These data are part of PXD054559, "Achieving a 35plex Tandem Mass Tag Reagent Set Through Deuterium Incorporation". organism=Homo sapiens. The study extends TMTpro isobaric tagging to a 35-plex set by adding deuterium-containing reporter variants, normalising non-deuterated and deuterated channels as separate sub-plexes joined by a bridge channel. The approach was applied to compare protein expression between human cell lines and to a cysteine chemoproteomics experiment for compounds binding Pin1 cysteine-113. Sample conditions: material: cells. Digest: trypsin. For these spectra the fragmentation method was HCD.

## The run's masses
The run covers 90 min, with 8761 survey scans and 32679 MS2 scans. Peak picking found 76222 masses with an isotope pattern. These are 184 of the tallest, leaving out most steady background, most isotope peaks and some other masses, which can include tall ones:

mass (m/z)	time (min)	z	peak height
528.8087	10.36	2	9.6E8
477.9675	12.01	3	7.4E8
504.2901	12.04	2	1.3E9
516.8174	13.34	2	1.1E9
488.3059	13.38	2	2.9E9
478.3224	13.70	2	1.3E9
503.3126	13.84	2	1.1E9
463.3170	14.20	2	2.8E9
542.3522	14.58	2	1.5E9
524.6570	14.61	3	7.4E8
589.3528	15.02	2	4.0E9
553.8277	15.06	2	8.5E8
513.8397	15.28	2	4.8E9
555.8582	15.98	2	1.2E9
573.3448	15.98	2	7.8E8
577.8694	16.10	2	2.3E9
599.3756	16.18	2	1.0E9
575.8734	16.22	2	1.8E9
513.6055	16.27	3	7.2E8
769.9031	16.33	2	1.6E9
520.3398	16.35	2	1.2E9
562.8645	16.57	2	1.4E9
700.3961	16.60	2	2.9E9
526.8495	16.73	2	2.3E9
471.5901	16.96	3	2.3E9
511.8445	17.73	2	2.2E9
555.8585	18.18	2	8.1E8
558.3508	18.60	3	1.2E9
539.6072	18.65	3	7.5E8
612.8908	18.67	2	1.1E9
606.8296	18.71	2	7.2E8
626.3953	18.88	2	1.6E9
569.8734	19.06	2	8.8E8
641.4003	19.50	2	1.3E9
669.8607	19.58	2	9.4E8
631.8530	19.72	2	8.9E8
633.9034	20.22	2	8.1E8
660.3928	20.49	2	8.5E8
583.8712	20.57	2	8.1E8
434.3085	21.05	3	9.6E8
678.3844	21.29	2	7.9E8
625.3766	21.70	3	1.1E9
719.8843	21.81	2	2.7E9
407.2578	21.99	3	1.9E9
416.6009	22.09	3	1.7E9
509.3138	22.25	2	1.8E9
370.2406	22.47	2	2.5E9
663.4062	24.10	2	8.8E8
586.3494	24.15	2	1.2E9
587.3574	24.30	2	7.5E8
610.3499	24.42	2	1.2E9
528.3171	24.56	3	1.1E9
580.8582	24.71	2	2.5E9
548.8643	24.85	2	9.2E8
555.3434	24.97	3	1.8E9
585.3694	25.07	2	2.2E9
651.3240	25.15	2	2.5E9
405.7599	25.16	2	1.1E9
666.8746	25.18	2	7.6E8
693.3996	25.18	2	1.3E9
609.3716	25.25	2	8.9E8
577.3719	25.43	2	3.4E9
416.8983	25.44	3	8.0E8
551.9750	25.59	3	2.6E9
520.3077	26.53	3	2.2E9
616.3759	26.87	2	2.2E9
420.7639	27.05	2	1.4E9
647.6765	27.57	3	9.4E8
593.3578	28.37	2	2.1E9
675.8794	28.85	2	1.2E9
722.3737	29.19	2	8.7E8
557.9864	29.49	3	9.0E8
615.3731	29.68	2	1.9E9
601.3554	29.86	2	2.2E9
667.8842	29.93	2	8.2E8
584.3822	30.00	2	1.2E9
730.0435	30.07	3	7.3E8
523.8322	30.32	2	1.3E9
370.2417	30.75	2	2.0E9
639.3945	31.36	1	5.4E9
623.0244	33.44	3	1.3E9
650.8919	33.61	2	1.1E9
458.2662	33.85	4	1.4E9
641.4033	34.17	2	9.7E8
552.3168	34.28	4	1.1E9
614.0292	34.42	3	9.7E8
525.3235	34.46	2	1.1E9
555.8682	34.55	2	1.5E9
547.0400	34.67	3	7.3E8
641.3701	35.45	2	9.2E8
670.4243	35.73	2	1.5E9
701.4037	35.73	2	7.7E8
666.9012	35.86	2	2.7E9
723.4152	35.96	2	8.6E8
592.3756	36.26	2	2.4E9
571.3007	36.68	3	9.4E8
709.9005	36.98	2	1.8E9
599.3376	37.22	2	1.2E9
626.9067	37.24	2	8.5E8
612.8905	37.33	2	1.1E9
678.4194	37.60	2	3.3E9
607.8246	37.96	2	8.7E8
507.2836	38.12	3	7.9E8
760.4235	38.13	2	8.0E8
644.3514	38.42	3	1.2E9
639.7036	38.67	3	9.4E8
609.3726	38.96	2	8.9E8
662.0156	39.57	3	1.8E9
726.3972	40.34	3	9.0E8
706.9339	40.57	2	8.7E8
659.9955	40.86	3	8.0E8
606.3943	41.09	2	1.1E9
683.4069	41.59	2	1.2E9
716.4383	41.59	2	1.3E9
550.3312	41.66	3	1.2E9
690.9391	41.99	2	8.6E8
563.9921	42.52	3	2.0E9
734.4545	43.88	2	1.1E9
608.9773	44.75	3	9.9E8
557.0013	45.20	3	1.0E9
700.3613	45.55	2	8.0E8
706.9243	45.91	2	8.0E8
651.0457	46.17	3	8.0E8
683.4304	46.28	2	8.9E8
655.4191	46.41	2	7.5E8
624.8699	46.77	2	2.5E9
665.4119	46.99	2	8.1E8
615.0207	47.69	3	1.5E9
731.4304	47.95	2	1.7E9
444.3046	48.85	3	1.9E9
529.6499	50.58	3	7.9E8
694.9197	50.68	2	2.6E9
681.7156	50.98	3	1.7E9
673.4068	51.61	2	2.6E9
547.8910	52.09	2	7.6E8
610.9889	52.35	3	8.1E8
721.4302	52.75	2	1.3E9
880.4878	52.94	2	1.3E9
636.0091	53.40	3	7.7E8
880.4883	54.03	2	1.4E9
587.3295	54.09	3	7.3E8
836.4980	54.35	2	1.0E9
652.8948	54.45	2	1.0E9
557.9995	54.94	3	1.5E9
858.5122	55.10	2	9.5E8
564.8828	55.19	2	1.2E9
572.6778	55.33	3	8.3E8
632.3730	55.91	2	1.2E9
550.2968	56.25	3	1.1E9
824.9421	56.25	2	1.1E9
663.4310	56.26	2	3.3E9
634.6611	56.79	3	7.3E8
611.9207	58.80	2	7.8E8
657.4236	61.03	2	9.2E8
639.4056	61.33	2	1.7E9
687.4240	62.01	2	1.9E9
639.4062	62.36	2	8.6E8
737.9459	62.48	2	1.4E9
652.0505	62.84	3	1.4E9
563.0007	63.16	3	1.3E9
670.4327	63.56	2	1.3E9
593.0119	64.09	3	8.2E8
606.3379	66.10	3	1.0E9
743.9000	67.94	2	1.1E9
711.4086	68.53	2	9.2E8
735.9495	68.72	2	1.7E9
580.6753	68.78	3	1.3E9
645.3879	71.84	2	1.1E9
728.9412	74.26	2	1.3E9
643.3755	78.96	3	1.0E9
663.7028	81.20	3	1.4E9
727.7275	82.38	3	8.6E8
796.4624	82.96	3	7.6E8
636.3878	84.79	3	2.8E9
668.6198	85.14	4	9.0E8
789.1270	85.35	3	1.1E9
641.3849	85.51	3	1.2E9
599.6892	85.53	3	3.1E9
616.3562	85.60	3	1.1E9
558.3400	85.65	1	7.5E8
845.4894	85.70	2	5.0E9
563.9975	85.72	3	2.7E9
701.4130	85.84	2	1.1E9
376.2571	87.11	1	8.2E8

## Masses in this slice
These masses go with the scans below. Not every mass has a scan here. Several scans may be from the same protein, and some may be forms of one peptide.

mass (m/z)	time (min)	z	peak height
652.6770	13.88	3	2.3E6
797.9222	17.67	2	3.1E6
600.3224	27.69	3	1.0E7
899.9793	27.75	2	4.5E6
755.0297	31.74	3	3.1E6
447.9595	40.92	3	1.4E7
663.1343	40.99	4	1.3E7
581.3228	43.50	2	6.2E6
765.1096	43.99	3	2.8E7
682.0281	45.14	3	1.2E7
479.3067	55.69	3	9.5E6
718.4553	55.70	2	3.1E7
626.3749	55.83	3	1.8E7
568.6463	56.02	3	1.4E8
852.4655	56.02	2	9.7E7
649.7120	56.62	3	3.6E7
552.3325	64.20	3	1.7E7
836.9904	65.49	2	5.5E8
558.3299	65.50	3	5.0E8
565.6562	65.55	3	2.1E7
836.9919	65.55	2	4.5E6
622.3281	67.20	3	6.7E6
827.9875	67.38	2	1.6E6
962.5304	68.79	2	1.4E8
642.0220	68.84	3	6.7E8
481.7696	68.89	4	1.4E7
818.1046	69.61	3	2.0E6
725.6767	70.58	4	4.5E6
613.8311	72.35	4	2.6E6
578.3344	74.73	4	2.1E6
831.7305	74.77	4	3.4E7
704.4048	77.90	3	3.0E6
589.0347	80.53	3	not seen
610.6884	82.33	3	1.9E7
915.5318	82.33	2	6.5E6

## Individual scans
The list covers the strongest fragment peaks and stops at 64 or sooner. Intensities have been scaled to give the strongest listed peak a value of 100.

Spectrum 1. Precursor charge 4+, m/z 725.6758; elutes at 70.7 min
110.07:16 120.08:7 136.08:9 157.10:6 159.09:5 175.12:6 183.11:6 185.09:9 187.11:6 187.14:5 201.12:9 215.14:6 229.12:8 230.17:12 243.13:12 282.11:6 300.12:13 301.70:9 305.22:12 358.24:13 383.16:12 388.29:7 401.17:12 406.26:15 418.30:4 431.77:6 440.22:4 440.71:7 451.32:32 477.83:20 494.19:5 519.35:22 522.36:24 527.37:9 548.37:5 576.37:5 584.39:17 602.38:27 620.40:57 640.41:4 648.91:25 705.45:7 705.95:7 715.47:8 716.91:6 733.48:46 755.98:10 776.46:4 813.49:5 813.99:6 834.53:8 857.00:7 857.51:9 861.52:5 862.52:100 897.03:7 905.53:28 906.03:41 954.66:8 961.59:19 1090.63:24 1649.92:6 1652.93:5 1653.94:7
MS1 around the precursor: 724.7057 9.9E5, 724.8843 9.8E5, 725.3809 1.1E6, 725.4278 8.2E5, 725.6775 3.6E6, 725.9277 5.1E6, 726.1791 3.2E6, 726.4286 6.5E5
Peptide call: [TMTpro]-TITLEVEPSDTIENVK[TMTpro]AK[TMTpro]
Confidence: confident
Fragment assignments: 157.10: int(PS-CO) | 185.09: int(PS) | 187.14: int(IT-CO) | 201.12: int(EV-CO) | 215.14: int(IT) | 229.12: int(EV) | 243.13: int(LE) | 282.11: int(PSD-H2O) | 300.12: int(PSD) | 305.22: tag ion | 401.17: int(PSDT) | 406.26: b1 | 451.32: y1 | 477.83: y3++ | 519.35: b2 | 522.36: y2 | 527.37: y4++ | 584.39: y5++ | 602.38: b3-H2O | 620.40: b3 | 648.91: y6++ | 705.45: y7++ | 705.95: y7++ isotope | 715.47: b4-H2O | 733.48: b4 | 755.98: y8++ | 813.49: y9++ | 813.99: y9++ isotope | 834.53: a5 | 857.00: y10++ | 857.51: y10++ isotope | 862.52: b5 | 897.03: y11-NH3++ | 905.53: y11++ | 906.03: y11++ isotope | 954.66: y3 | 961.59: b6 | 1090.63: b7

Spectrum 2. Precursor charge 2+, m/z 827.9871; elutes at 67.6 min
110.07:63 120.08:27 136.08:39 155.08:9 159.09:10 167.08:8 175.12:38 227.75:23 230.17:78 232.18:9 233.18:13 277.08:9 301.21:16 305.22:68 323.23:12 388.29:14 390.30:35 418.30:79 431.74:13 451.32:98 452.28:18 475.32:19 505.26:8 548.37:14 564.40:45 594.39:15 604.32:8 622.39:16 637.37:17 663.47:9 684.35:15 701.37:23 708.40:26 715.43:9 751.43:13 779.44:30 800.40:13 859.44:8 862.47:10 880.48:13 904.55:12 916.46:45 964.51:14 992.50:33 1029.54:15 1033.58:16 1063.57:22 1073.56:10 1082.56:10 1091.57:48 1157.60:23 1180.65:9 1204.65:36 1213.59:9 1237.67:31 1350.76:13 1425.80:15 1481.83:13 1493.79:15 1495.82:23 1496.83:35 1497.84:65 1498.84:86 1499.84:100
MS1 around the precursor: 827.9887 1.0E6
Peptide call: [TMTpro]-LGFEDGS[Dehydrated]VLK[TMTpro]
Confidence: tentative
Lower-ranked matches: [TMTpro]-LGFED[Dehydrated]GSVLK[TMTpro] (tentative)
Localization is not certain.
Fragment assignments, taking the likeliest candidate: 120.08: immonium F | 305.22: tag ion | 390.30: a1 | 418.30: b1 | 451.32: y1 | 475.32: b2 | 564.40: y2 | 594.39: a3 | 622.39: b3 | 663.47: y3 | 751.43: b4 | 904.55: y6 | 964.51: a7 | 992.50: b7 | 1033.58: y7 | 1063.57: a8 | 1073.56: b8-H2O | 1091.57: b8 | 1180.65: y8 | 1204.65: b9 | 1237.67: y9

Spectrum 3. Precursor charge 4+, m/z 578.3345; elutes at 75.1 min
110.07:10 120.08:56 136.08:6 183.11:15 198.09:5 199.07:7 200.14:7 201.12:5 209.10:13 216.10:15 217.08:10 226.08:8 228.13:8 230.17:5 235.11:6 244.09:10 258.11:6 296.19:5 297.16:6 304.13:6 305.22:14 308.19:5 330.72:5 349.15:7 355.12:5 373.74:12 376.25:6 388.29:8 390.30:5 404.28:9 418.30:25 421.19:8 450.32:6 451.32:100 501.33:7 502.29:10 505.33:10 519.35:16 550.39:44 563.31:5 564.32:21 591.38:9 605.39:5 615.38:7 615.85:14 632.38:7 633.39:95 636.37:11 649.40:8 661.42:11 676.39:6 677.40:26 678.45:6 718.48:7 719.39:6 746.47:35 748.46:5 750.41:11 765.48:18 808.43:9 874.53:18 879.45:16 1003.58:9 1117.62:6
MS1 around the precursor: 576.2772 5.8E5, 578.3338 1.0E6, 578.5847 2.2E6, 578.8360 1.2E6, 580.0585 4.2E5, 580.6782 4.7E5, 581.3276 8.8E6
Peptide call: [TMTpro]-LTNLQENLSEVSQVK[TMTpro]
Confidence: confident
Fragment assignments: 183.11: int(LS-H2O) | 198.09: int(TN-H2O) | 199.07: int(SE-H2O) | 200.14: int(NL-CO) | 201.12: int(LS) | 216.10: int(TN) | 217.08: int(SE) | 226.08: int(EN-H2O) | 228.13: int(NL) | 244.09: int(EN) | 258.11: int(QE) | 305.22: tag ion | 390.30: a1 | 418.30: b1 | 451.32: y1 | 501.33: b2-H2O | 519.35: b2 | 550.39: y2 | 605.39: a3 | 615.38: b3-H2O | 633.39: b3 | 661.42: y3-NH3 | 678.45: y3 | 718.48: a4 | 746.47: b4 | 748.46: y4-NH3 | 765.48: y4 | 874.53: b5 | 1003.58: b6 | 1117.62: b7

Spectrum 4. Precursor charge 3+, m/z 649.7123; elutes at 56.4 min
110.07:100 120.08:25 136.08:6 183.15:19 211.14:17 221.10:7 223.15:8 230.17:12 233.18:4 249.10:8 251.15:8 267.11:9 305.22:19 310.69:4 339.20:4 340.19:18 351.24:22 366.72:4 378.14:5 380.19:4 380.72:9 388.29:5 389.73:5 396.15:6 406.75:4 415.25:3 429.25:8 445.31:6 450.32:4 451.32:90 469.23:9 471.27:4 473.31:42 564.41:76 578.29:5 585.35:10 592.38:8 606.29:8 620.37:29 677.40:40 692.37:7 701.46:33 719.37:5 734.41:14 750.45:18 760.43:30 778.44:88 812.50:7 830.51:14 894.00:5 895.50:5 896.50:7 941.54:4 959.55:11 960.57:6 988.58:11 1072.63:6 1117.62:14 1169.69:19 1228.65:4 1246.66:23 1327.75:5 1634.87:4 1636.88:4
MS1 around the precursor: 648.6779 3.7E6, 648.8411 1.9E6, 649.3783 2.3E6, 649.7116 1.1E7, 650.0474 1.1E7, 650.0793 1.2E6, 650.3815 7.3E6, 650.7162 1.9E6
Peptide call: [TMTpro]-PAFGTPLEEHLK[TMTpro]
Confidence: confident
Fragment assignments: 110.07: immonium H | 120.08: immonium F | 183.15: int(PL-CO) | 211.14: int(PL) | 223.15: int(HL-CO) | 249.10: int(EH-H2O) | 251.15: int(HL) | 267.11: int(EH) | 305.22: tag ion | 340.19: int(PLE) | 351.24: y3++ | 378.14: int(EEH-H2O) | 380.19: int(EHL) | 396.15: int(EEH) | 406.75: y4-H2O++ | 445.31: a2 | 451.32: y1 | 469.23: int(PLEE) | 471.27: y5-H2O++ | 473.31: b2 | 564.41: y2 | 585.35: y7++ | 592.38: a3 | 606.29: int(PLEEH) | 620.37: b3 | 677.40: b4 | 692.37: b10++ | 701.46: y3 | 719.37: int(PLEEHL) | 750.45: a5 | 760.43: b5-H2O | 778.44: b5 | 812.50: y4-H2O | 830.51: y4 | 941.54: y5-H2O | 959.55: y5 | 988.58: b7 | 1072.63: y6 | 1117.62: b8 | 1169.69: y7 | 1228.65: b9-H2O | 1246.66: b9 | 1327.75: y9

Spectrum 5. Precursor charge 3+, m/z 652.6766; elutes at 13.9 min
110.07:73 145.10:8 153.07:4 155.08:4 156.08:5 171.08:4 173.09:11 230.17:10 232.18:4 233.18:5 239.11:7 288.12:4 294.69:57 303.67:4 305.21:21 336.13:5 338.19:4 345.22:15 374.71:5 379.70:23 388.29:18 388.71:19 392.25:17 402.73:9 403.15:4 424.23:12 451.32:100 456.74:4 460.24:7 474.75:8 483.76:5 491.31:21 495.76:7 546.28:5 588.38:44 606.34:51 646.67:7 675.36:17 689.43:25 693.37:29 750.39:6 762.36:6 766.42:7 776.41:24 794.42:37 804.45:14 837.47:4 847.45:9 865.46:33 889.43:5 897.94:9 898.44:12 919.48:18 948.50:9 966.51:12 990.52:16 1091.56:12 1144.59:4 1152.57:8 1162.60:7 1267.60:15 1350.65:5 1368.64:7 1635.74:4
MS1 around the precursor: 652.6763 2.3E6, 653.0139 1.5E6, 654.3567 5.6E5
Peptide call: [TMTpro]-SVDSTATADDTHK[TMTpro]
Confidence: confident
Fragment assignments: 110.07: immonium H | 145.10: int(TA-CO) | 155.08: int(TA-H2O) | 173.09: int(TA) | 239.11: int(TH) | 288.12: int(TAD) | 294.69: y2++ | 305.21: tag ion | 345.22: y3++ | 392.25: b1 | 402.73: y4++ | 403.15: int(TADD) | 451.32: y1 | 460.24: y5++ | 491.31: b2 | 495.76: y6++ | 546.28: y7++ | 588.38: y2 | 606.34: b3 | 646.67: p-H2O+++ | 675.36: b4-H2O | 689.43: y3 | 693.37: b4 | 766.42: a5 | 776.41: b5-H2O | 794.42: b5 | 804.45: y4 | 837.47: a6 | 847.45: b6-H2O | 865.46: b6 | 919.48: y5 | 948.50: b7-H2O | 966.51: b7 | 990.52: y6 | 1091.56: y7 | 1144.59: y8-H2O | 1152.57: b9 | 1162.60: y8 | 1267.60: b10 | 1368.64: b11

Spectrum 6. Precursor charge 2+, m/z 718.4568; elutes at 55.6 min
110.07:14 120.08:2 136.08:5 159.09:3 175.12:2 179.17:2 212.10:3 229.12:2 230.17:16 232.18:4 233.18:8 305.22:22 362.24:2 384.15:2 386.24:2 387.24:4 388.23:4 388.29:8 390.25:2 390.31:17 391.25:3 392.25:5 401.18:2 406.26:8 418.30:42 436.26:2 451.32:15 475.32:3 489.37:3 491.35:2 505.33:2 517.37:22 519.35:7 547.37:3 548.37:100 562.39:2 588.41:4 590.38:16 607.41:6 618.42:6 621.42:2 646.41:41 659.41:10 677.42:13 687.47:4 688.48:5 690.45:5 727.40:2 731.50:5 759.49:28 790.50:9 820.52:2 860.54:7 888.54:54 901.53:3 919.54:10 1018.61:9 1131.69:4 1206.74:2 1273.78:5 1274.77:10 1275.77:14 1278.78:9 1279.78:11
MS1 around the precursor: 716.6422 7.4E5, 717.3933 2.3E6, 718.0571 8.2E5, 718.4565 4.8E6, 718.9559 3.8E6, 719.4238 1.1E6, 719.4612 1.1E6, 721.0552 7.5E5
Peptide call: [TMTpro]-LVELEPK[TMTpro]
Confidence: confident
Fragment assignments: 229.12: int(VE) | 305.22: tag ion | 387.24: y4-NH3++ | 390.31: a1 | 418.30: b1 | 451.32: y1 | 489.37: a2 | 517.37: b2 | 548.37: y2 | 618.42: a3 | 646.41: b3 | 659.41: y3-H2O | 677.42: y3 | 731.50: a4 | 759.49: b4 | 790.50: y4 | 860.54: a5 | 888.54: b5 | 901.53: y5-H2O | 919.54: y5 | 1018.61: y6

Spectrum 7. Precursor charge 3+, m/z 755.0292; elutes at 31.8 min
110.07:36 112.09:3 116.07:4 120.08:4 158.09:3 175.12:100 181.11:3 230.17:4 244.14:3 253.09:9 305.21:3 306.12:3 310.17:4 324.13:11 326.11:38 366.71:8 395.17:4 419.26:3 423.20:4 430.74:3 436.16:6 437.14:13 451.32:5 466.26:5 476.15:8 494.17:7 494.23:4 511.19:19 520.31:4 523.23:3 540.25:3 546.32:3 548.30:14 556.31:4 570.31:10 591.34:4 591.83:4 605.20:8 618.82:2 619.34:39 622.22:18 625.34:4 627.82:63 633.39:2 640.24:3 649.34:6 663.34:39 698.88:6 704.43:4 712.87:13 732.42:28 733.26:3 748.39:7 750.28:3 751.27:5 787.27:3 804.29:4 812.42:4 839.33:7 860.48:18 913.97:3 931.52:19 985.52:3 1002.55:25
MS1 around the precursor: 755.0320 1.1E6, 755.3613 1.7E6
Peptide call: [TMTpro]-NEAIQAAHDAVAQEGQC[Trioxidation]R
Confidence: fairly confident
Fragment assignments: 110.07: immonium H | 112.09: immonium R-NH3 | 158.09: y1-NH3 | 175.12: y1 | 253.09: int(HD) | 305.21: tag ion | 324.13: int(AHD) | 326.11: y2 | 395.17: int(AAHD) | 419.26: b1 | 423.20: int(HDAV) | 436.16: y3-H2O | 437.14: y3-NH3 | 494.17: y4-NH3 | 511.19: y4 | 520.31: a2 | 548.30: b2 | 570.31: b8++ | 591.34: a3 | 618.82: b9-H2O++ | 619.34: b3 | 622.22: y5-H2O | 627.82: b9++ | 640.24: y5 | 663.34: b10++ | 712.87: b11++ | 732.42: b4 | 748.39: b12++ | 750.28: y6-H2O | 751.27: y6-NH3 | 812.42: b13++ | 839.33: y7 | 860.48: b5 | 931.52: b6 | 985.52: b7-NH3 | 1002.55: b7

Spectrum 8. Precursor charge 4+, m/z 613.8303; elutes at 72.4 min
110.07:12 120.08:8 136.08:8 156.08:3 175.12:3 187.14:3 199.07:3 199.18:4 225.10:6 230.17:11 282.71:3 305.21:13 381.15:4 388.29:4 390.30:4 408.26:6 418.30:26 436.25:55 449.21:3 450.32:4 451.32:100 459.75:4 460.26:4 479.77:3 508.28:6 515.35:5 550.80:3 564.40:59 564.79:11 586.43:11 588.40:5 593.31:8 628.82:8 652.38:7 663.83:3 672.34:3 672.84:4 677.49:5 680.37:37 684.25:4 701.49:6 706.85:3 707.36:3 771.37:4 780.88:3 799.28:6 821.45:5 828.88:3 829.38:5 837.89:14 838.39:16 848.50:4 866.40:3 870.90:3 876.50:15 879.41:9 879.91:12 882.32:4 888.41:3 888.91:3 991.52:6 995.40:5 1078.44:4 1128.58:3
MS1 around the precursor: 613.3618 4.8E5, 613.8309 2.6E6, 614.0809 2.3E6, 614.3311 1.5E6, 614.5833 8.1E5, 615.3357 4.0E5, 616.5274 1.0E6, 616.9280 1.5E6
Peptide call: [TMTpro]-MPFPVN[Deamidated]HGASSEDTLLK[TMTpro]
Confidence: confident
Fragment assignments: 110.07: immonium H | 120.08: immonium F | 282.71: y2++ | 305.21: tag ion | 381.15: int(N[Deamidated]HGA) | 408.26: a1 | 436.25: b1 | 449.21: int(PVN[Deamidated]H) | 451.32: y1 | 564.40: y2 | 564.79: b7++ | 593.31: b8++ | 628.82: b9++ | 652.38: a3 | 672.34: b10++ | 672.84: b10++ isotope | 677.49: y3 | 680.37: b3 | 706.85: b11-H2O++ | 707.36: b11-H2O++ isotope | 771.37: b12-H2O++ | 828.88: b13-H2O++ | 829.38: b13-NH3++ | 837.89: b13++ | 838.39: b13++ isotope | 848.50: a5 | 876.50: b5 | 879.41: b14-H2O++ | 879.91: b14-NH3++ | 888.41: b14++ | 888.91: b14++ isotope | 991.52: b6 | 1128.58: b7

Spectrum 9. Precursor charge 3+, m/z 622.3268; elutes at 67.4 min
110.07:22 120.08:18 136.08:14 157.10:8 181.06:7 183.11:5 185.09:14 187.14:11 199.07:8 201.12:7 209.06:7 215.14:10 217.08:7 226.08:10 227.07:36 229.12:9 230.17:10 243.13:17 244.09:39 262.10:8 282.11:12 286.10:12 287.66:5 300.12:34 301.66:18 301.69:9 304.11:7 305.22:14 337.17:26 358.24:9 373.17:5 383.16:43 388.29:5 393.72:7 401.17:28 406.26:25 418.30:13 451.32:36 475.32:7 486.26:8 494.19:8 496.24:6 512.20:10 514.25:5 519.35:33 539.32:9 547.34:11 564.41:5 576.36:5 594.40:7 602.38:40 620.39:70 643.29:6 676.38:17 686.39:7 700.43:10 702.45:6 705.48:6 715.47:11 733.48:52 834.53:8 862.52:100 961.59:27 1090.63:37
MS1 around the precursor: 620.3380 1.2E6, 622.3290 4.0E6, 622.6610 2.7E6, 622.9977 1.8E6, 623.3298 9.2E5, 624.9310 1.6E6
Compared with scan 1, the neutral mass is about 1034.72 Da lighter. Shared peaks include scan 1's b1, b2, b3, b4, b5, b6 and b7.
Peptide call: [TMTpro]-TITLEVEPSDTIEN
Confidence: confident
Fragment assignments: 157.10: int(PS-CO) | 185.09: int(PS) | 187.14: int(IT-CO) | 199.07: int(DT-H2O) | 201.12: int(EV-CO) | 215.14: int(IT) | 217.08: int(DT) | 229.12: int(EV) | 243.13: int(LE) | 244.09: y2-H2O | 262.10: y2 | 282.11: int(PSD-H2O) | 286.10: int(SDT-H2O) | 300.12: int(PSD) | 304.11: int(SDT) | 305.22: tag ion | 401.17: int(PSDT) | 406.26: b1 | 514.25: int(PSDTI) | 519.35: b2 | 602.38: b3-H2O | 620.39: b3 | 643.29: int(PSDTIE) | 705.48: a4 | 715.47: b4-H2O | 733.48: b4 | 834.53: a5 | 862.52: b5 | 961.59: b6 | 1090.63: b7

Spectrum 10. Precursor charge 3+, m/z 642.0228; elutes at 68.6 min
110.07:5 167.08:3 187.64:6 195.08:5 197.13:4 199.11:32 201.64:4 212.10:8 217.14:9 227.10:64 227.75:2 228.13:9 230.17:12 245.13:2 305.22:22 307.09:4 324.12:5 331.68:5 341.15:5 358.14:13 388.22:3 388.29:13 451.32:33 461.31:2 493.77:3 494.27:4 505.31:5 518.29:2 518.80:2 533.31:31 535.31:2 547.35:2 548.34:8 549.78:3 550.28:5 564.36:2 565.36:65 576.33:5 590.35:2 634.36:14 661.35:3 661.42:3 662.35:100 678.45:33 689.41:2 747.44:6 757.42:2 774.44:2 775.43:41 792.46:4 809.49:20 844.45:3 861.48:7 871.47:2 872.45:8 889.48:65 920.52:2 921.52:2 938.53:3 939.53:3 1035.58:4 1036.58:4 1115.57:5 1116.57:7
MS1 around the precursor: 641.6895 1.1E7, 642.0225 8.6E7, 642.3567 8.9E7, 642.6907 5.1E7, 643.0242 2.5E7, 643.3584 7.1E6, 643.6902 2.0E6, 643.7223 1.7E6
Peptide call: [TMTpro]-PMEINPEMLNK[TMTpro]
Confidence: confident
Fragment assignments: 199.11: int(PE-CO) | 212.10: int(NP) | 217.14: int(ML-CO) | 227.10: int(PE) | 228.13: int(IN) | 245.13: int(ML) | 305.22: tag ion | 341.15: int(NPE) | 358.14: int(PEM) | 451.32: y1 | 505.31: a2 | 518.29: y6++ | 518.80: y6++ isotope | 533.31: b2 | 547.35: y2-H2O | 548.34: y2-NH3 | 565.36: y2 | 634.36: a3 | 661.42: y3-NH3 | 662.35: b3 | 678.45: y3 | 747.44: a4 | 757.42: b4-H2O | 775.43: b4 | 792.46: y4-NH3 | 809.49: y4 | 861.48: a5 | 871.47: b5-H2O | 872.45: b5-NH3 | 889.48: b5 | 920.52: y5-H2O | 938.53: y5 | 939.53: y5 isotope | 1035.58: y6 | 1036.58: y6 isotope | 1115.57: b7

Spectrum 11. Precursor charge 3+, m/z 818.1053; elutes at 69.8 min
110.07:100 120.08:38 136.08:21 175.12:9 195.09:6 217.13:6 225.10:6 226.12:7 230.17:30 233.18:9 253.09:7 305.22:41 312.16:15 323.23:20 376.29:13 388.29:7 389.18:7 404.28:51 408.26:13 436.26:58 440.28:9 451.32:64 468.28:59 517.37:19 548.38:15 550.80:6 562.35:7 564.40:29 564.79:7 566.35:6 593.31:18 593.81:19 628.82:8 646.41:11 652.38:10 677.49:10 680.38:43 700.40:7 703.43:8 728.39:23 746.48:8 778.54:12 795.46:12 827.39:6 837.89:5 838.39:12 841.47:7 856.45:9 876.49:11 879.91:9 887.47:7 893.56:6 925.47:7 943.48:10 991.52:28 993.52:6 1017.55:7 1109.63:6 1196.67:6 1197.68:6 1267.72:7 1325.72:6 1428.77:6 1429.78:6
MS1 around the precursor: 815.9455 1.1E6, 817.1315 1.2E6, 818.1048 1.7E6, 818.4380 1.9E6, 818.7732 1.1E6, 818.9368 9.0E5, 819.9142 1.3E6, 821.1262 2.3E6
The same neutral mass as scan 8, at another charge, but 3 min earlier. Shared peaks include scan 8's b6, b7++, b8++, b9++, b13++, y1, y2 and y3.
Peptide call: [TMTpro]-MPFPVN[Deamidated]HGASSEDTLLK[TMTpro]
Confidence: confident
Fragment assignments: 110.07: immonium H | 120.08: immonium F | 195.09: int(HG) | 225.10: int(N[Deamidated]H-CO) | 253.09: int(N[Deamidated]H) | 305.22: tag ion | 312.16: int(PVN[Deamidated]) | 408.26: a1 | 436.26: b1 | 451.32: y1 | 564.40: y2 | 564.79: b7++ | 593.31: b8++ | 593.81: b8++ isotope | 628.82: b9++ | 652.38: a3 | 677.49: y3 | 680.38: b3 | 778.54: y4 | 837.89: b13++ | 876.49: b5 | 893.56: y5 | 991.52: b6 | 1109.63: y7 | 1196.67: y8 | 1197.68: y8 isotope | 1267.72: y9

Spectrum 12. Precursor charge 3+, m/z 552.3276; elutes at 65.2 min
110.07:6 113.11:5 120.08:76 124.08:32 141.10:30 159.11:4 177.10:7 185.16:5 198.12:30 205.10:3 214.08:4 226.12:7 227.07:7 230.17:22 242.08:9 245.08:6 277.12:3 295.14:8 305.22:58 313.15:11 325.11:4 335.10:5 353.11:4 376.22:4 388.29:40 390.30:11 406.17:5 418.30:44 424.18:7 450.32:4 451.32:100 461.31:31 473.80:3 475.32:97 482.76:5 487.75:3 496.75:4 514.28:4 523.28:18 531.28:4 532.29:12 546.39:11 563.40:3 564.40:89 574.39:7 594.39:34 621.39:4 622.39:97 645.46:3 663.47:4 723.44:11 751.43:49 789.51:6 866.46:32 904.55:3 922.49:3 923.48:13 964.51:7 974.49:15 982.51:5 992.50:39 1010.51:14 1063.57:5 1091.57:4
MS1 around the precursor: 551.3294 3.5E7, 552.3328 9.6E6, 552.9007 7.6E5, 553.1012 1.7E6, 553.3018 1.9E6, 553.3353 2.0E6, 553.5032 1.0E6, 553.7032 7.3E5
Peptide call: [TMTpro]-LGFEDGS[Dehydrated]VLK[TMTpro]
Confidence: fairly confident
Fragment assignments: 120.08: immonium F | 177.10: int(GF-CO) | 205.10: int(GF) | 226.12: int(GS[Dehydrated]V) | 227.07: int(ED-H2O) | 242.08: int(DGS[Dehydrated]) | 245.08: int(ED) | 277.12: int(FE) | 305.22: tag ion | 390.30: a1 | 418.30: b1 | 451.32: y1 | 475.32: b2 | 546.39: y2-H2O | 564.40: y2 | 594.39: a3 | 622.39: b3 | 645.46: y3-H2O | 663.47: y3 | 723.44: a4 | 751.43: b4 | 789.51: y5 | 866.46: b5 | 904.55: y6 | 923.48: b6 | 964.51: a7 | 974.49: b7-H2O | 992.50: b7 | 1063.57: a8 | 1091.57: b8

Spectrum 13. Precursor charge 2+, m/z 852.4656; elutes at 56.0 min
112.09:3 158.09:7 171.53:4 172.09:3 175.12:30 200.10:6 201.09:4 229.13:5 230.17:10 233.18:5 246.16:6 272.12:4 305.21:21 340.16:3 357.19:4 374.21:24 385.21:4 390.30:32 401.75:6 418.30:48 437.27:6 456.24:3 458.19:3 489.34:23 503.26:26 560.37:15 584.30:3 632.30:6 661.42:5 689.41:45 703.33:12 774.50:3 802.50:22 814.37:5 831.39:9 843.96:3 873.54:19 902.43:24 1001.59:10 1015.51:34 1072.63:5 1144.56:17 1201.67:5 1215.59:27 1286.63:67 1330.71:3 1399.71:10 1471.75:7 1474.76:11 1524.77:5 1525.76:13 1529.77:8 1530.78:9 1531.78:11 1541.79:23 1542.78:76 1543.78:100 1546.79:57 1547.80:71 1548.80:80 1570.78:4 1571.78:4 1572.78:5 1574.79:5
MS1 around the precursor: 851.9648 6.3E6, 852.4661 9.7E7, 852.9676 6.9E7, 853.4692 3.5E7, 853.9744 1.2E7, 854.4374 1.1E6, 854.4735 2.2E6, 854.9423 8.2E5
Peptide call: [TMTpro]-IAAEIAQAEEQAR
Confidence: confident
Fragment assignments: 112.09: immonium R-NH3 | 158.09: y1-NH3 | 175.12: y1 | 200.10: int(AQ) | 201.09: int(AE) | 229.13: y2-NH3 | 246.16: y2 | 272.12: int(AAE) | 305.21: tag ion | 357.19: y3-NH3 | 374.21: y3 | 385.21: int(AAEI) | 390.30: a1 | 418.30: b1 | 458.19: int(QAEE) | 489.34: b2 | 503.26: y4 | 560.37: b3 | 632.30: y5 | 661.42: a4 | 689.41: b4 | 703.33: y6 | 774.50: a5 | 802.50: b5 | 814.37: y7-NH3 | 831.39: y7 | 843.96: p-NH3++ | 873.54: b6 | 902.43: y8 | 1001.59: b7 | 1015.51: y9 | 1072.63: b8 | 1144.56: y10 | 1201.67: b9 | 1215.59: y11 | 1286.63: y12 | 1330.71: b10

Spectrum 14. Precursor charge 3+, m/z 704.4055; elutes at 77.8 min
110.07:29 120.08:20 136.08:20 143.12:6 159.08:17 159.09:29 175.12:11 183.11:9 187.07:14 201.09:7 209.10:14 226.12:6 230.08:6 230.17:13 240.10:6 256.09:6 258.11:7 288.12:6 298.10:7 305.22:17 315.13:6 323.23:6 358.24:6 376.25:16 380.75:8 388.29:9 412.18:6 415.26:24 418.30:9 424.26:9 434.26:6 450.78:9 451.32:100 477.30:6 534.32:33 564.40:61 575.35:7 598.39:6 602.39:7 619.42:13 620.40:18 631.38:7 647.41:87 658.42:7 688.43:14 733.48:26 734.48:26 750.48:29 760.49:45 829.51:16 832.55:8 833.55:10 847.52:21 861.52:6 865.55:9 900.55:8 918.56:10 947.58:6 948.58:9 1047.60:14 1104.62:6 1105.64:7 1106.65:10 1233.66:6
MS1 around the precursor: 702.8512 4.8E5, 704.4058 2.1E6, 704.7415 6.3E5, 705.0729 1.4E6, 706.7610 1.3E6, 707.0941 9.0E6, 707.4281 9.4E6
Peptide call: [TMTpro]-ATGLISAEGEQWLK[TMTpro]
Confidence: confident
Fragment assignments: 159.08: int(TG) | 159.09: immonium W | 187.07: int(EG) | 201.09: int(AE) | 240.10: int(EQ-H2O) | 258.11: int(EQ) | 288.12: int(SAE) | 305.22: tag ion | 315.13: int(GEQ) | 376.25: b1 | 451.32: y1 | 477.30: b2 | 534.32: b3 | 564.40: y2 | 647.41: b4 | 750.48: y3 | 760.49: b5 | 829.51: b6-H2O | 847.52: b6 | 861.52: y4-NH3 | 900.55: b7-H2O | 918.56: b7 | 1047.60: b8 | 1104.62: b9 | 1233.66: b10

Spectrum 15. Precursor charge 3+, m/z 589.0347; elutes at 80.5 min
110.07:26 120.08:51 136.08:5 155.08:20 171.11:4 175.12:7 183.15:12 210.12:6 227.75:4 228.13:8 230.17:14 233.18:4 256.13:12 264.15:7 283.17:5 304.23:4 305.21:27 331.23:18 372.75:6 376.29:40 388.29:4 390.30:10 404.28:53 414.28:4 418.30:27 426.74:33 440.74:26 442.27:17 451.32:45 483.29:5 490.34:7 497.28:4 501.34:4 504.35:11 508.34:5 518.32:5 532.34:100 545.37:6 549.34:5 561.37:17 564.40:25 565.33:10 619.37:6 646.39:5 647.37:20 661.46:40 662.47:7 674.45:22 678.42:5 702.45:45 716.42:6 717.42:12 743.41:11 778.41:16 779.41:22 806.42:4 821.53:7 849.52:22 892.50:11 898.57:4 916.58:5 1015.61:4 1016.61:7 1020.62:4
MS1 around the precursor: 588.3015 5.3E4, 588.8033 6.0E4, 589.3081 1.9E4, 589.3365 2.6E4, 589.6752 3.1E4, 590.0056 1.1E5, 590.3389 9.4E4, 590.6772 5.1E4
Peptide call: [TMTpro]-INGIFPGTPLK[TMTpro]
Confidence: confident
Fragment assignments: 120.08: immonium F | 155.08: int(PG) | 171.11: int(GI) | 256.13: int(PGT) | 305.21: tag ion | 331.23: y3++ | 372.75: y4-H2O++ | 390.30: a1 | 418.30: b1 | 451.32: y1 | 504.35: a2 | 532.34: b2 | 561.37: a3 | 564.40: y2 | 661.46: y3 | 674.45: a4 | 702.45: b4 | 849.52: b5 | 898.57: y6-H2O | 916.58: y6

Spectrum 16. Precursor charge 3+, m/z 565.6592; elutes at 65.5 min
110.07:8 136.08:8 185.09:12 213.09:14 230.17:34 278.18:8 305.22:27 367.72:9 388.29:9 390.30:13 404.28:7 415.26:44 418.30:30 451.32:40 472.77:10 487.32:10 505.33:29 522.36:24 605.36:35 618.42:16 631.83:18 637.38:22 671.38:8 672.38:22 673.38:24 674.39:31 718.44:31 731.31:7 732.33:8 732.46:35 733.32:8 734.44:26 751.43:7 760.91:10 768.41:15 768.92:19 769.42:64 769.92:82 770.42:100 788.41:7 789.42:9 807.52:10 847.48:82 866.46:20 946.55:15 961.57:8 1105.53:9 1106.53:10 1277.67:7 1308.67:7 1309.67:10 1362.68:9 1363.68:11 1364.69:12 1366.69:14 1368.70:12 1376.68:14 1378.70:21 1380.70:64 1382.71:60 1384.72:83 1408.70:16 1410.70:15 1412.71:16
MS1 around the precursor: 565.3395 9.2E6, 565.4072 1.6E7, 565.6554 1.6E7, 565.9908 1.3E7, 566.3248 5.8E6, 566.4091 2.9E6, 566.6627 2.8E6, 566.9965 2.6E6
Peptide call: [TMTpro]-LGFEDGSVLK[TMTpro], carrying a sodium ion in place of a proton (+21.982 Da) at an undetermined site
Confidence: doubtful
Fragment assignments: 305.22: tag ion | 390.30: a1 | 418.30: b1 | 451.32: y1 | 472.77: y6++ | 751.43: b4 | 807.52: y5 | 1277.67: y9

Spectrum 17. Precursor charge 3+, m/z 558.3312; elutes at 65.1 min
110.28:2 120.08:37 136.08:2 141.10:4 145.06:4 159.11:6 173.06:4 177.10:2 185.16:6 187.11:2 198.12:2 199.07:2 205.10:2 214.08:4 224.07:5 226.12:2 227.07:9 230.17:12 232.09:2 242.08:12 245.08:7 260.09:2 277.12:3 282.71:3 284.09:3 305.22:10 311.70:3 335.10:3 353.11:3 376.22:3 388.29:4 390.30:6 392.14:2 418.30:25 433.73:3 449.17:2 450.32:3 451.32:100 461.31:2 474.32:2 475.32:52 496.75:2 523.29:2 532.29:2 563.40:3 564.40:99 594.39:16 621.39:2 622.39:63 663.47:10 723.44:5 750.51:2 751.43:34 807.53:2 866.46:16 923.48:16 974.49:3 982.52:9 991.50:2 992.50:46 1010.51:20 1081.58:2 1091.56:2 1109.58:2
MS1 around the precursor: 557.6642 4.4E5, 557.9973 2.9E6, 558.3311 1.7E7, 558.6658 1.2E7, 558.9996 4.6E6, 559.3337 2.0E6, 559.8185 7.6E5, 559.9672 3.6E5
Compared with scan 12, the neutral mass is about 18.01 Da heavier. Shared peaks include scan 12's b2, b3, b4, b5, b6, y1, y2 and y3. Moved by the same mass: that scan's b7 to 1010.51, b8 to 1109.58, y5 to 807.53.
Peptide call: [TMTpro]-LGFEDGSVLK[TMTpro]
Confidence: confident
Fragment assignments: 120.08: immonium F | 145.06: int(GS) | 159.11: int(SV-CO) | 173.06: int(DG) | 177.10: int(GF-CO) | 187.11: int(SV) | 205.10: int(GF) | 227.07: int(ED-H2O) | 242.08: int(DGS-H2O) | 245.08: int(ED) | 260.09: int(DGS) | 277.12: int(FE) | 282.71: y2++ | 305.22: tag ion | 390.30: a1 | 392.14: int(FED) | 418.30: b1 | 449.17: int(GFED) | 451.32: y1 | 475.32: b2 | 564.40: y2 | 594.39: a3 | 622.39: b3 | 663.47: y3 | 723.44: a4 | 750.51: y4 | 751.43: b4 | 807.53: y5 | 866.46: b5 | 923.48: b6 | 982.52: a7 | 992.50: b7-H2O | 1010.51: b7 | 1081.58: a8 | 1109.58: b8

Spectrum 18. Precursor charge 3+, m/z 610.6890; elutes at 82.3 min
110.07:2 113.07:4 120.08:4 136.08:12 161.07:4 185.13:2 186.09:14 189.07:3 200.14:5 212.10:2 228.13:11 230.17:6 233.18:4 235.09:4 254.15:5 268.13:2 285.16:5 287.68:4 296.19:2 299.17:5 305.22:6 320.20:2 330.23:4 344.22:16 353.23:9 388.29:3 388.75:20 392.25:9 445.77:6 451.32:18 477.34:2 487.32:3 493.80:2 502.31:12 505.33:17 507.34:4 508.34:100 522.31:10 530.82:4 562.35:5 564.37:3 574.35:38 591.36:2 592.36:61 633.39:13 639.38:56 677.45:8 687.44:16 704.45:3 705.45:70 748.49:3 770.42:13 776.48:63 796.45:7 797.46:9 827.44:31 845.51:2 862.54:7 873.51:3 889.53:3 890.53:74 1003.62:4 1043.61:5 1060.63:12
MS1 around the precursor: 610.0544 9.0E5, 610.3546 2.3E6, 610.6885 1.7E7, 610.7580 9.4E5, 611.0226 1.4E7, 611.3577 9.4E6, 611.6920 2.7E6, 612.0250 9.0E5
Peptide call: [TMTpro]-SLSLANLGMMGK[TMTpro]
Confidence: confident
Fragment assignments: 161.07: int(GM-CO) | 185.13: int(LA) | 186.09: int(AN) | 189.07: int(GM) | 200.14: int(NL-CO) | 228.13: int(NL) | 285.16: int(NLG) | 299.17: int(LAN) | 305.22: tag ion | 320.20: y3++ | 392.25: b1 | 451.32: y1 | 477.34: a2 | 487.32: b2-H2O | 505.33: b2 | 508.34: y2 | 564.37: a3 | 574.35: b3-H2O | 592.36: b3 | 639.38: y3 | 677.45: a4 | 687.44: b4-H2O | 705.45: b4 | 748.49: a5 | 770.42: y4 | 776.48: b5 | 827.44: y5 | 862.54: a6 | 873.51: b6-NH3 | 890.53: b6 | 1003.62: b7 | 1043.61: b8-NH3 | 1060.63: b8

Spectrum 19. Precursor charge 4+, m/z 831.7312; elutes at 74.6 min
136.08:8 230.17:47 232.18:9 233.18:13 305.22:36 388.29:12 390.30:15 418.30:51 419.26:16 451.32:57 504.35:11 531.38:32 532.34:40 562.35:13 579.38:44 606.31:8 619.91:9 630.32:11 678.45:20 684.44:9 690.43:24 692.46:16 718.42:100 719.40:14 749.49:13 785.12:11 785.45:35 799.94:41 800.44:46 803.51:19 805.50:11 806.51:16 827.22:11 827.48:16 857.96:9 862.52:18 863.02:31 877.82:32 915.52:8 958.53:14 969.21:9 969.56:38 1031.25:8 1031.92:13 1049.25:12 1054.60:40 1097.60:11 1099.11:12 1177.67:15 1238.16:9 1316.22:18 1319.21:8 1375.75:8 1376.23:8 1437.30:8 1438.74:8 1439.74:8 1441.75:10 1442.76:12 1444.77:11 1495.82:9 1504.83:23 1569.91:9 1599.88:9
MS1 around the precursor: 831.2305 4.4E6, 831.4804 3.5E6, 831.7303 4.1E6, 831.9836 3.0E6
Peptide call: [TMTpro]-LIFAGK[TMTpro]QLEDGRTLSDYNIQK[TMTpro] selected as M+2
Confidence: tentative
Lower-ranked matches: [TMTpro]-LIFAGK[TMTpro]Q[Deamidated]LEDGRTLSDYNIQK[TMTpro] selected as M+1 (tentative)
The 1 Da shift has two readings: isotope or deamidation.
Fragment assignments, taking the likeliest candidate: 136.08: immonium Y | 305.22: tag ion | 390.30: a1 | 418.30: b1 | 451.32: y1 | 531.38: b2 | 562.35: y2-NH3 | 579.38: y2 | 619.91: b6++ | 678.45: b3 | 692.46: y3 | 749.49: b4 | 785.12: b16+++ | 785.45: b16+++ isotope | 799.94: y11++ | 800.44: y11++ isotope | 806.51: b5 | 862.52: b10++ | 863.02: b10++ isotope | 969.56: y5

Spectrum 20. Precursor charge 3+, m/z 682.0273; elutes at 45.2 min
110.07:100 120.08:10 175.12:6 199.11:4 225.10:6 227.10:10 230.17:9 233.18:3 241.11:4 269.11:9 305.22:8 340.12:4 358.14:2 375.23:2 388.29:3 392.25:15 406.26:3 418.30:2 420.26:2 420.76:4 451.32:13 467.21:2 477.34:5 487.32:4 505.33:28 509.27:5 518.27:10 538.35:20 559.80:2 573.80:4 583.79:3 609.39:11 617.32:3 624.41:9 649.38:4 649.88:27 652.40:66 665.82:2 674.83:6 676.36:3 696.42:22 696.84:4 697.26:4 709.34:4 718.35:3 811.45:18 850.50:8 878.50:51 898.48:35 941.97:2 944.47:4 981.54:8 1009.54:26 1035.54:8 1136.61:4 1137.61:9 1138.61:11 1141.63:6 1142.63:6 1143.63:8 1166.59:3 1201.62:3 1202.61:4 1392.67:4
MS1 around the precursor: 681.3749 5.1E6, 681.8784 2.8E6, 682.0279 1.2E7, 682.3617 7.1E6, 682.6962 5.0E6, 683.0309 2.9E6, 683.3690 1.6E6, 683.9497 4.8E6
Peptide call: [TMTpro]-SIFPEMHSDSASK[TMTpro]
Confidence: confident
Fragment assignments: 110.07: immonium H | 120.08: immonium F | 199.11: int(PE-CO) | 225.10: int(HS) | 227.10: int(PE) | 241.11: int(MH-CO) | 269.11: int(MH) | 305.22: tag ion | 340.12: int(HSD) | 358.14: int(PEM) | 392.25: b1 | 451.32: y1 | 477.34: a2 | 487.32: b2-H2O | 505.33: b2 | 509.27: y7-H2O++ | 518.27: y7++ | 538.35: y2 | 573.80: b7++ | 583.79: y8++ | 609.39: y3 | 617.32: b8++ | 624.41: a3 | 652.40: b3 | 665.82: b9-H2O++ | 674.83: b9++ | 676.36: p-NH3+++ | 696.42: y4 | 696.84: y10++ | 697.26: int(PEMHSD) | 709.34: b10-H2O++ | 718.35: b10++ | 811.45: y5 | 850.50: a5 | 878.50: b5 | 898.48: y6 | 981.54: a6 | 1009.54: b6 | 1035.54: y7 | 1166.59: y8 | 1392.67: y10

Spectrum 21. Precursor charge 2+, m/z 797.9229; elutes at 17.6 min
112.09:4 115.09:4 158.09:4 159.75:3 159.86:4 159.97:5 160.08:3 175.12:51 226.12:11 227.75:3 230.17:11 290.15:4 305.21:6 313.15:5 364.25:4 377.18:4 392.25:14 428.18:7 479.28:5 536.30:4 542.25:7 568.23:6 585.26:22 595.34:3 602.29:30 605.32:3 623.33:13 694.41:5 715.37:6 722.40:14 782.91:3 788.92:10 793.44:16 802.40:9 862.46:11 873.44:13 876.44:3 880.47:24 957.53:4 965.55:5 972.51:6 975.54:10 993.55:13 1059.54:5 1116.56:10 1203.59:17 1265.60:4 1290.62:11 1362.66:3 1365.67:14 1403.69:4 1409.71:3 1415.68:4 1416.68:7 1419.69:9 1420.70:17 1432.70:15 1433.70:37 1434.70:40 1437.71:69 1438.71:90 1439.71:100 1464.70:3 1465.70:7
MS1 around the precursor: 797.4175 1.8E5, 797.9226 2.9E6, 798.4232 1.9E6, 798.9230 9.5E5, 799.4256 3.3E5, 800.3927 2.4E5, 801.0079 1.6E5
Peptide call: [TMTpro]-SSGSVASLPQSDR
Confidence: confident
Fragment assignments: 112.09: immonium R-NH3 | 158.09: y1-NH3 | 175.12: y1 | 290.15: y2 | 305.21: tag ion | 313.15: int(PQS) | 364.25: a1 | 377.18: y3 | 392.25: b1 | 428.18: int(PQSD) | 479.28: b2 | 536.30: b3 | 585.26: y5-NH3 | 595.34: a4 | 602.29: y5 | 605.32: b4-H2O | 623.33: b4 | 694.41: a5 | 715.37: y6 | 722.40: b5 | 788.92: p-H2O++ | 793.44: b6 | 802.40: y7 | 862.46: b7-H2O | 873.44: y8 | 880.47: b7 | 965.55: a8 | 972.51: y9 | 975.54: b8-H2O | 993.55: b8 | 1059.54: y10 | 1116.56: y11 | 1203.59: y12 | 1403.69: b12-NH3

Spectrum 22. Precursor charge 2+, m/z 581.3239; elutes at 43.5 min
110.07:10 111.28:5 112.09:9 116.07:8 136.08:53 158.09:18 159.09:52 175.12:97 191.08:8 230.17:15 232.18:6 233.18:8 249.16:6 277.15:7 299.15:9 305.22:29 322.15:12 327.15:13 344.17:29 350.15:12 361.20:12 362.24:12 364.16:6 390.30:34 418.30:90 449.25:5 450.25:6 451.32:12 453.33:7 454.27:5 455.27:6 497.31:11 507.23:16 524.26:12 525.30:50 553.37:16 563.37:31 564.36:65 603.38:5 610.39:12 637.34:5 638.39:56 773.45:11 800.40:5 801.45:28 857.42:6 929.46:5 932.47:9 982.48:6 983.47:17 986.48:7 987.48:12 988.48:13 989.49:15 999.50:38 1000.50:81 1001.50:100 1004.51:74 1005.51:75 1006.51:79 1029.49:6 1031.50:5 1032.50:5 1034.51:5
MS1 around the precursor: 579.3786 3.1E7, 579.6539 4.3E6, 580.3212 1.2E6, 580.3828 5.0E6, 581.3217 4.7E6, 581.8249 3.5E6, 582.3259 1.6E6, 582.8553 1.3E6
Peptide call: no peptide assigned

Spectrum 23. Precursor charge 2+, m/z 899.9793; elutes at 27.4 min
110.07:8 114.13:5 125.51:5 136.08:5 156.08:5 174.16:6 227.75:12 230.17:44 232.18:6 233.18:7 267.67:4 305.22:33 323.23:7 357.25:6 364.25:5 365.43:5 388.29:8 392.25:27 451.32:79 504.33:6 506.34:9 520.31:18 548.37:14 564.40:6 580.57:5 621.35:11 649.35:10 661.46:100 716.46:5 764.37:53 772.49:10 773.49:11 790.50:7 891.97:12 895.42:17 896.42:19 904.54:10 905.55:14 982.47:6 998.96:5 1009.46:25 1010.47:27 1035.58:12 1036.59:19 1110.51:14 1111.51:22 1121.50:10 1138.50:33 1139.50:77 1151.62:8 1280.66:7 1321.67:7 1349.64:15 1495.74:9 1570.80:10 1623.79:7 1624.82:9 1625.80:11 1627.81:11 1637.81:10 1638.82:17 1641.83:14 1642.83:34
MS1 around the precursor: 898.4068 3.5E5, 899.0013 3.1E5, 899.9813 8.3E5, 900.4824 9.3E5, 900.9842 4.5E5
Peptide call: [TMTpro]-SQEDMNEPLK[TMTpro]
Confidence: confident
Fragment assignments: 305.22: tag ion | 364.25: a1 | 392.25: b1 | 451.32: y1 | 520.31: b2 | 564.40: y2 | 621.35: a3 | 649.35: b3 | 661.46: y3 | 764.37: b4 | 772.49: y4-H2O | 790.50: y4 | 895.42: b5 | 896.42: b5 isotope | 904.54: y5 | 1009.46: b6 | 1010.47: b6 isotope | 1035.58: y6 | 1110.51: a7 | 1138.50: b7

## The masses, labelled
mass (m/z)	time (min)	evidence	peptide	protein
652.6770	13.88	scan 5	[TMTpro]-SVDSTATADDTHK[TMTpro]	ERBIN
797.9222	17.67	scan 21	[TMTpro]-SSGSVASLPQSDR	CLASP2
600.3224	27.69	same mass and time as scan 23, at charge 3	[TMTpro]-SQEDMNEPLK[TMTpro]	CLASP2
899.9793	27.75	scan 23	[TMTpro]-SQEDMNEPLK[TMTpro]	CLASP2
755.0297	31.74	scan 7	[TMTpro]-NEAIQAAHDAVAQEGQC[Trioxidation]R	UCHL1
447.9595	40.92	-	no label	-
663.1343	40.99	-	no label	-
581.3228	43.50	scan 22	no label	-
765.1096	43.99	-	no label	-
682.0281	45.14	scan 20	[TMTpro]-SIFPEMHSDSASK[TMTpro]	ARHGAP17
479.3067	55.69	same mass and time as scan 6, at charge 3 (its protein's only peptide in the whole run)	[TMTpro]-LVELEPK[TMTpro]	NSMCE3 (rests on one peptide)
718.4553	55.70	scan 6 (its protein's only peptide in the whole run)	[TMTpro]-LVELEPK[TMTpro]	NSMCE3 (rests on one peptide)
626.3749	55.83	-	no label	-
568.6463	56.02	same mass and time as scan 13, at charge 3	[TMTpro]-IAAEIAQAEEQAR	SMARCE1
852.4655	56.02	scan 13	[TMTpro]-IAAEIAQAEEQAR	SMARCE1
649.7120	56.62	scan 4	[TMTpro]-PAFGTPLEEHLK[TMTpro]	ARHGAP17
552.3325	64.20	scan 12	[TMTpro]-LGFEDGS[Dehydrated]VLK[TMTpro]	UCHL1
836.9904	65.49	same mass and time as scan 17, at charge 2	[TMTpro]-LGFEDGSVLK[TMTpro]	UCHL1
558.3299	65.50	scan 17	[TMTpro]-LGFEDGSVLK[TMTpro]	UCHL1
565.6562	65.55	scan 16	[TMTpro]-LGFEDGSVLK[TMTpro], carrying a sodium ion in place of a proton (+21.982 Da) at an undetermined site (only a guess)	UCHL1, if the peptide is right
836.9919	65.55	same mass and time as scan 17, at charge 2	[TMTpro]-LGFEDGSVLK[TMTpro]	UCHL1
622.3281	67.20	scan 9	[TMTpro]-TITLEVEPSDTIEN	UBC (or a close relative)
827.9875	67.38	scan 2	[TMTpro]-LGFEDGS[Dehydrated]VLK[TMTpro] (site uncertain)	UCHL1
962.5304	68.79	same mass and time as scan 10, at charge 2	[TMTpro]-PMEINPEMLNK[TMTpro]	UCHL1
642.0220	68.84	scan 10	[TMTpro]-PMEINPEMLNK[TMTpro]	UCHL1
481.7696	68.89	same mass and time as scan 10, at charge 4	[TMTpro]-PMEINPEMLNK[TMTpro]	UCHL1
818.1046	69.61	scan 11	[TMTpro]-MPFPVN[Deamidated]HGASSEDTLLK[TMTpro]	UCHL1
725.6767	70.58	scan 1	[TMTpro]-TITLEVEPSDTIENVK[TMTpro]AK[TMTpro]	UBC (or a close relative)
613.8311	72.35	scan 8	[TMTpro]-MPFPVN[Deamidated]HGASSEDTLLK[TMTpro]	UCHL1
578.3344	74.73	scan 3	[TMTpro]-LTNLQENLSEVSQVK[TMTpro]	CLIP1
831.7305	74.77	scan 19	[TMTpro]-LIFAGK[TMTpro]QLEDGRTLSDYNIQK[TMTpro] selected as M+2 (uncertain)	UBC (or a close relative)
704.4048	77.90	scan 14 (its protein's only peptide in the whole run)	[TMTpro]-ATGLISAEGEQWLK[TMTpro]	CYP27C1 (rests on one peptide)
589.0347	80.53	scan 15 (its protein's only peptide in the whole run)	[TMTpro]-INGIFPGTPLK[TMTpro]	PROSER1 (rests on one peptide)
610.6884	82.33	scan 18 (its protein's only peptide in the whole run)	[TMTpro]-SLSLANLGMMGK[TMTpro]	FBXL18 (rests on one peptide)
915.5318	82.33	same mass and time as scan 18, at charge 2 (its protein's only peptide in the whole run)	[TMTpro]-SLSLANLGMMGK[TMTpro]	FBXL18 (rests on one peptide)

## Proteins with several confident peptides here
- Scans 1, 9 and 19: 3 peptides of Polyubiquitin-C (UBC, P0CG48). These scans cover residues 12-29 and 43-63 of its 685 residues. Each could also come from a close relative.
- Scans 2, 7, 8, 10, 11, 12 and 17: 4 peptides of Ubiquitin carboxyl-terminal hydrolase isozyme L1 (UCHL1, P09936). These scans cover residues 5-15, 106-115, 136-153 and 179-195 of its 223 residues. Scan 16 may belong here too.
- Scans 4 and 20: 2 peptides of Rho GTPase-activating protein 17 (ARHGAP17, Q68EM7). These scans cover residues 248-259 and 850-862 of its 881 residues.
- Scans 21 and 23: 2 peptides of CLIP-associating protein 2 (CLASP2, O75122). These scans cover residues 310-322 and 955-964 of its 1294 residues.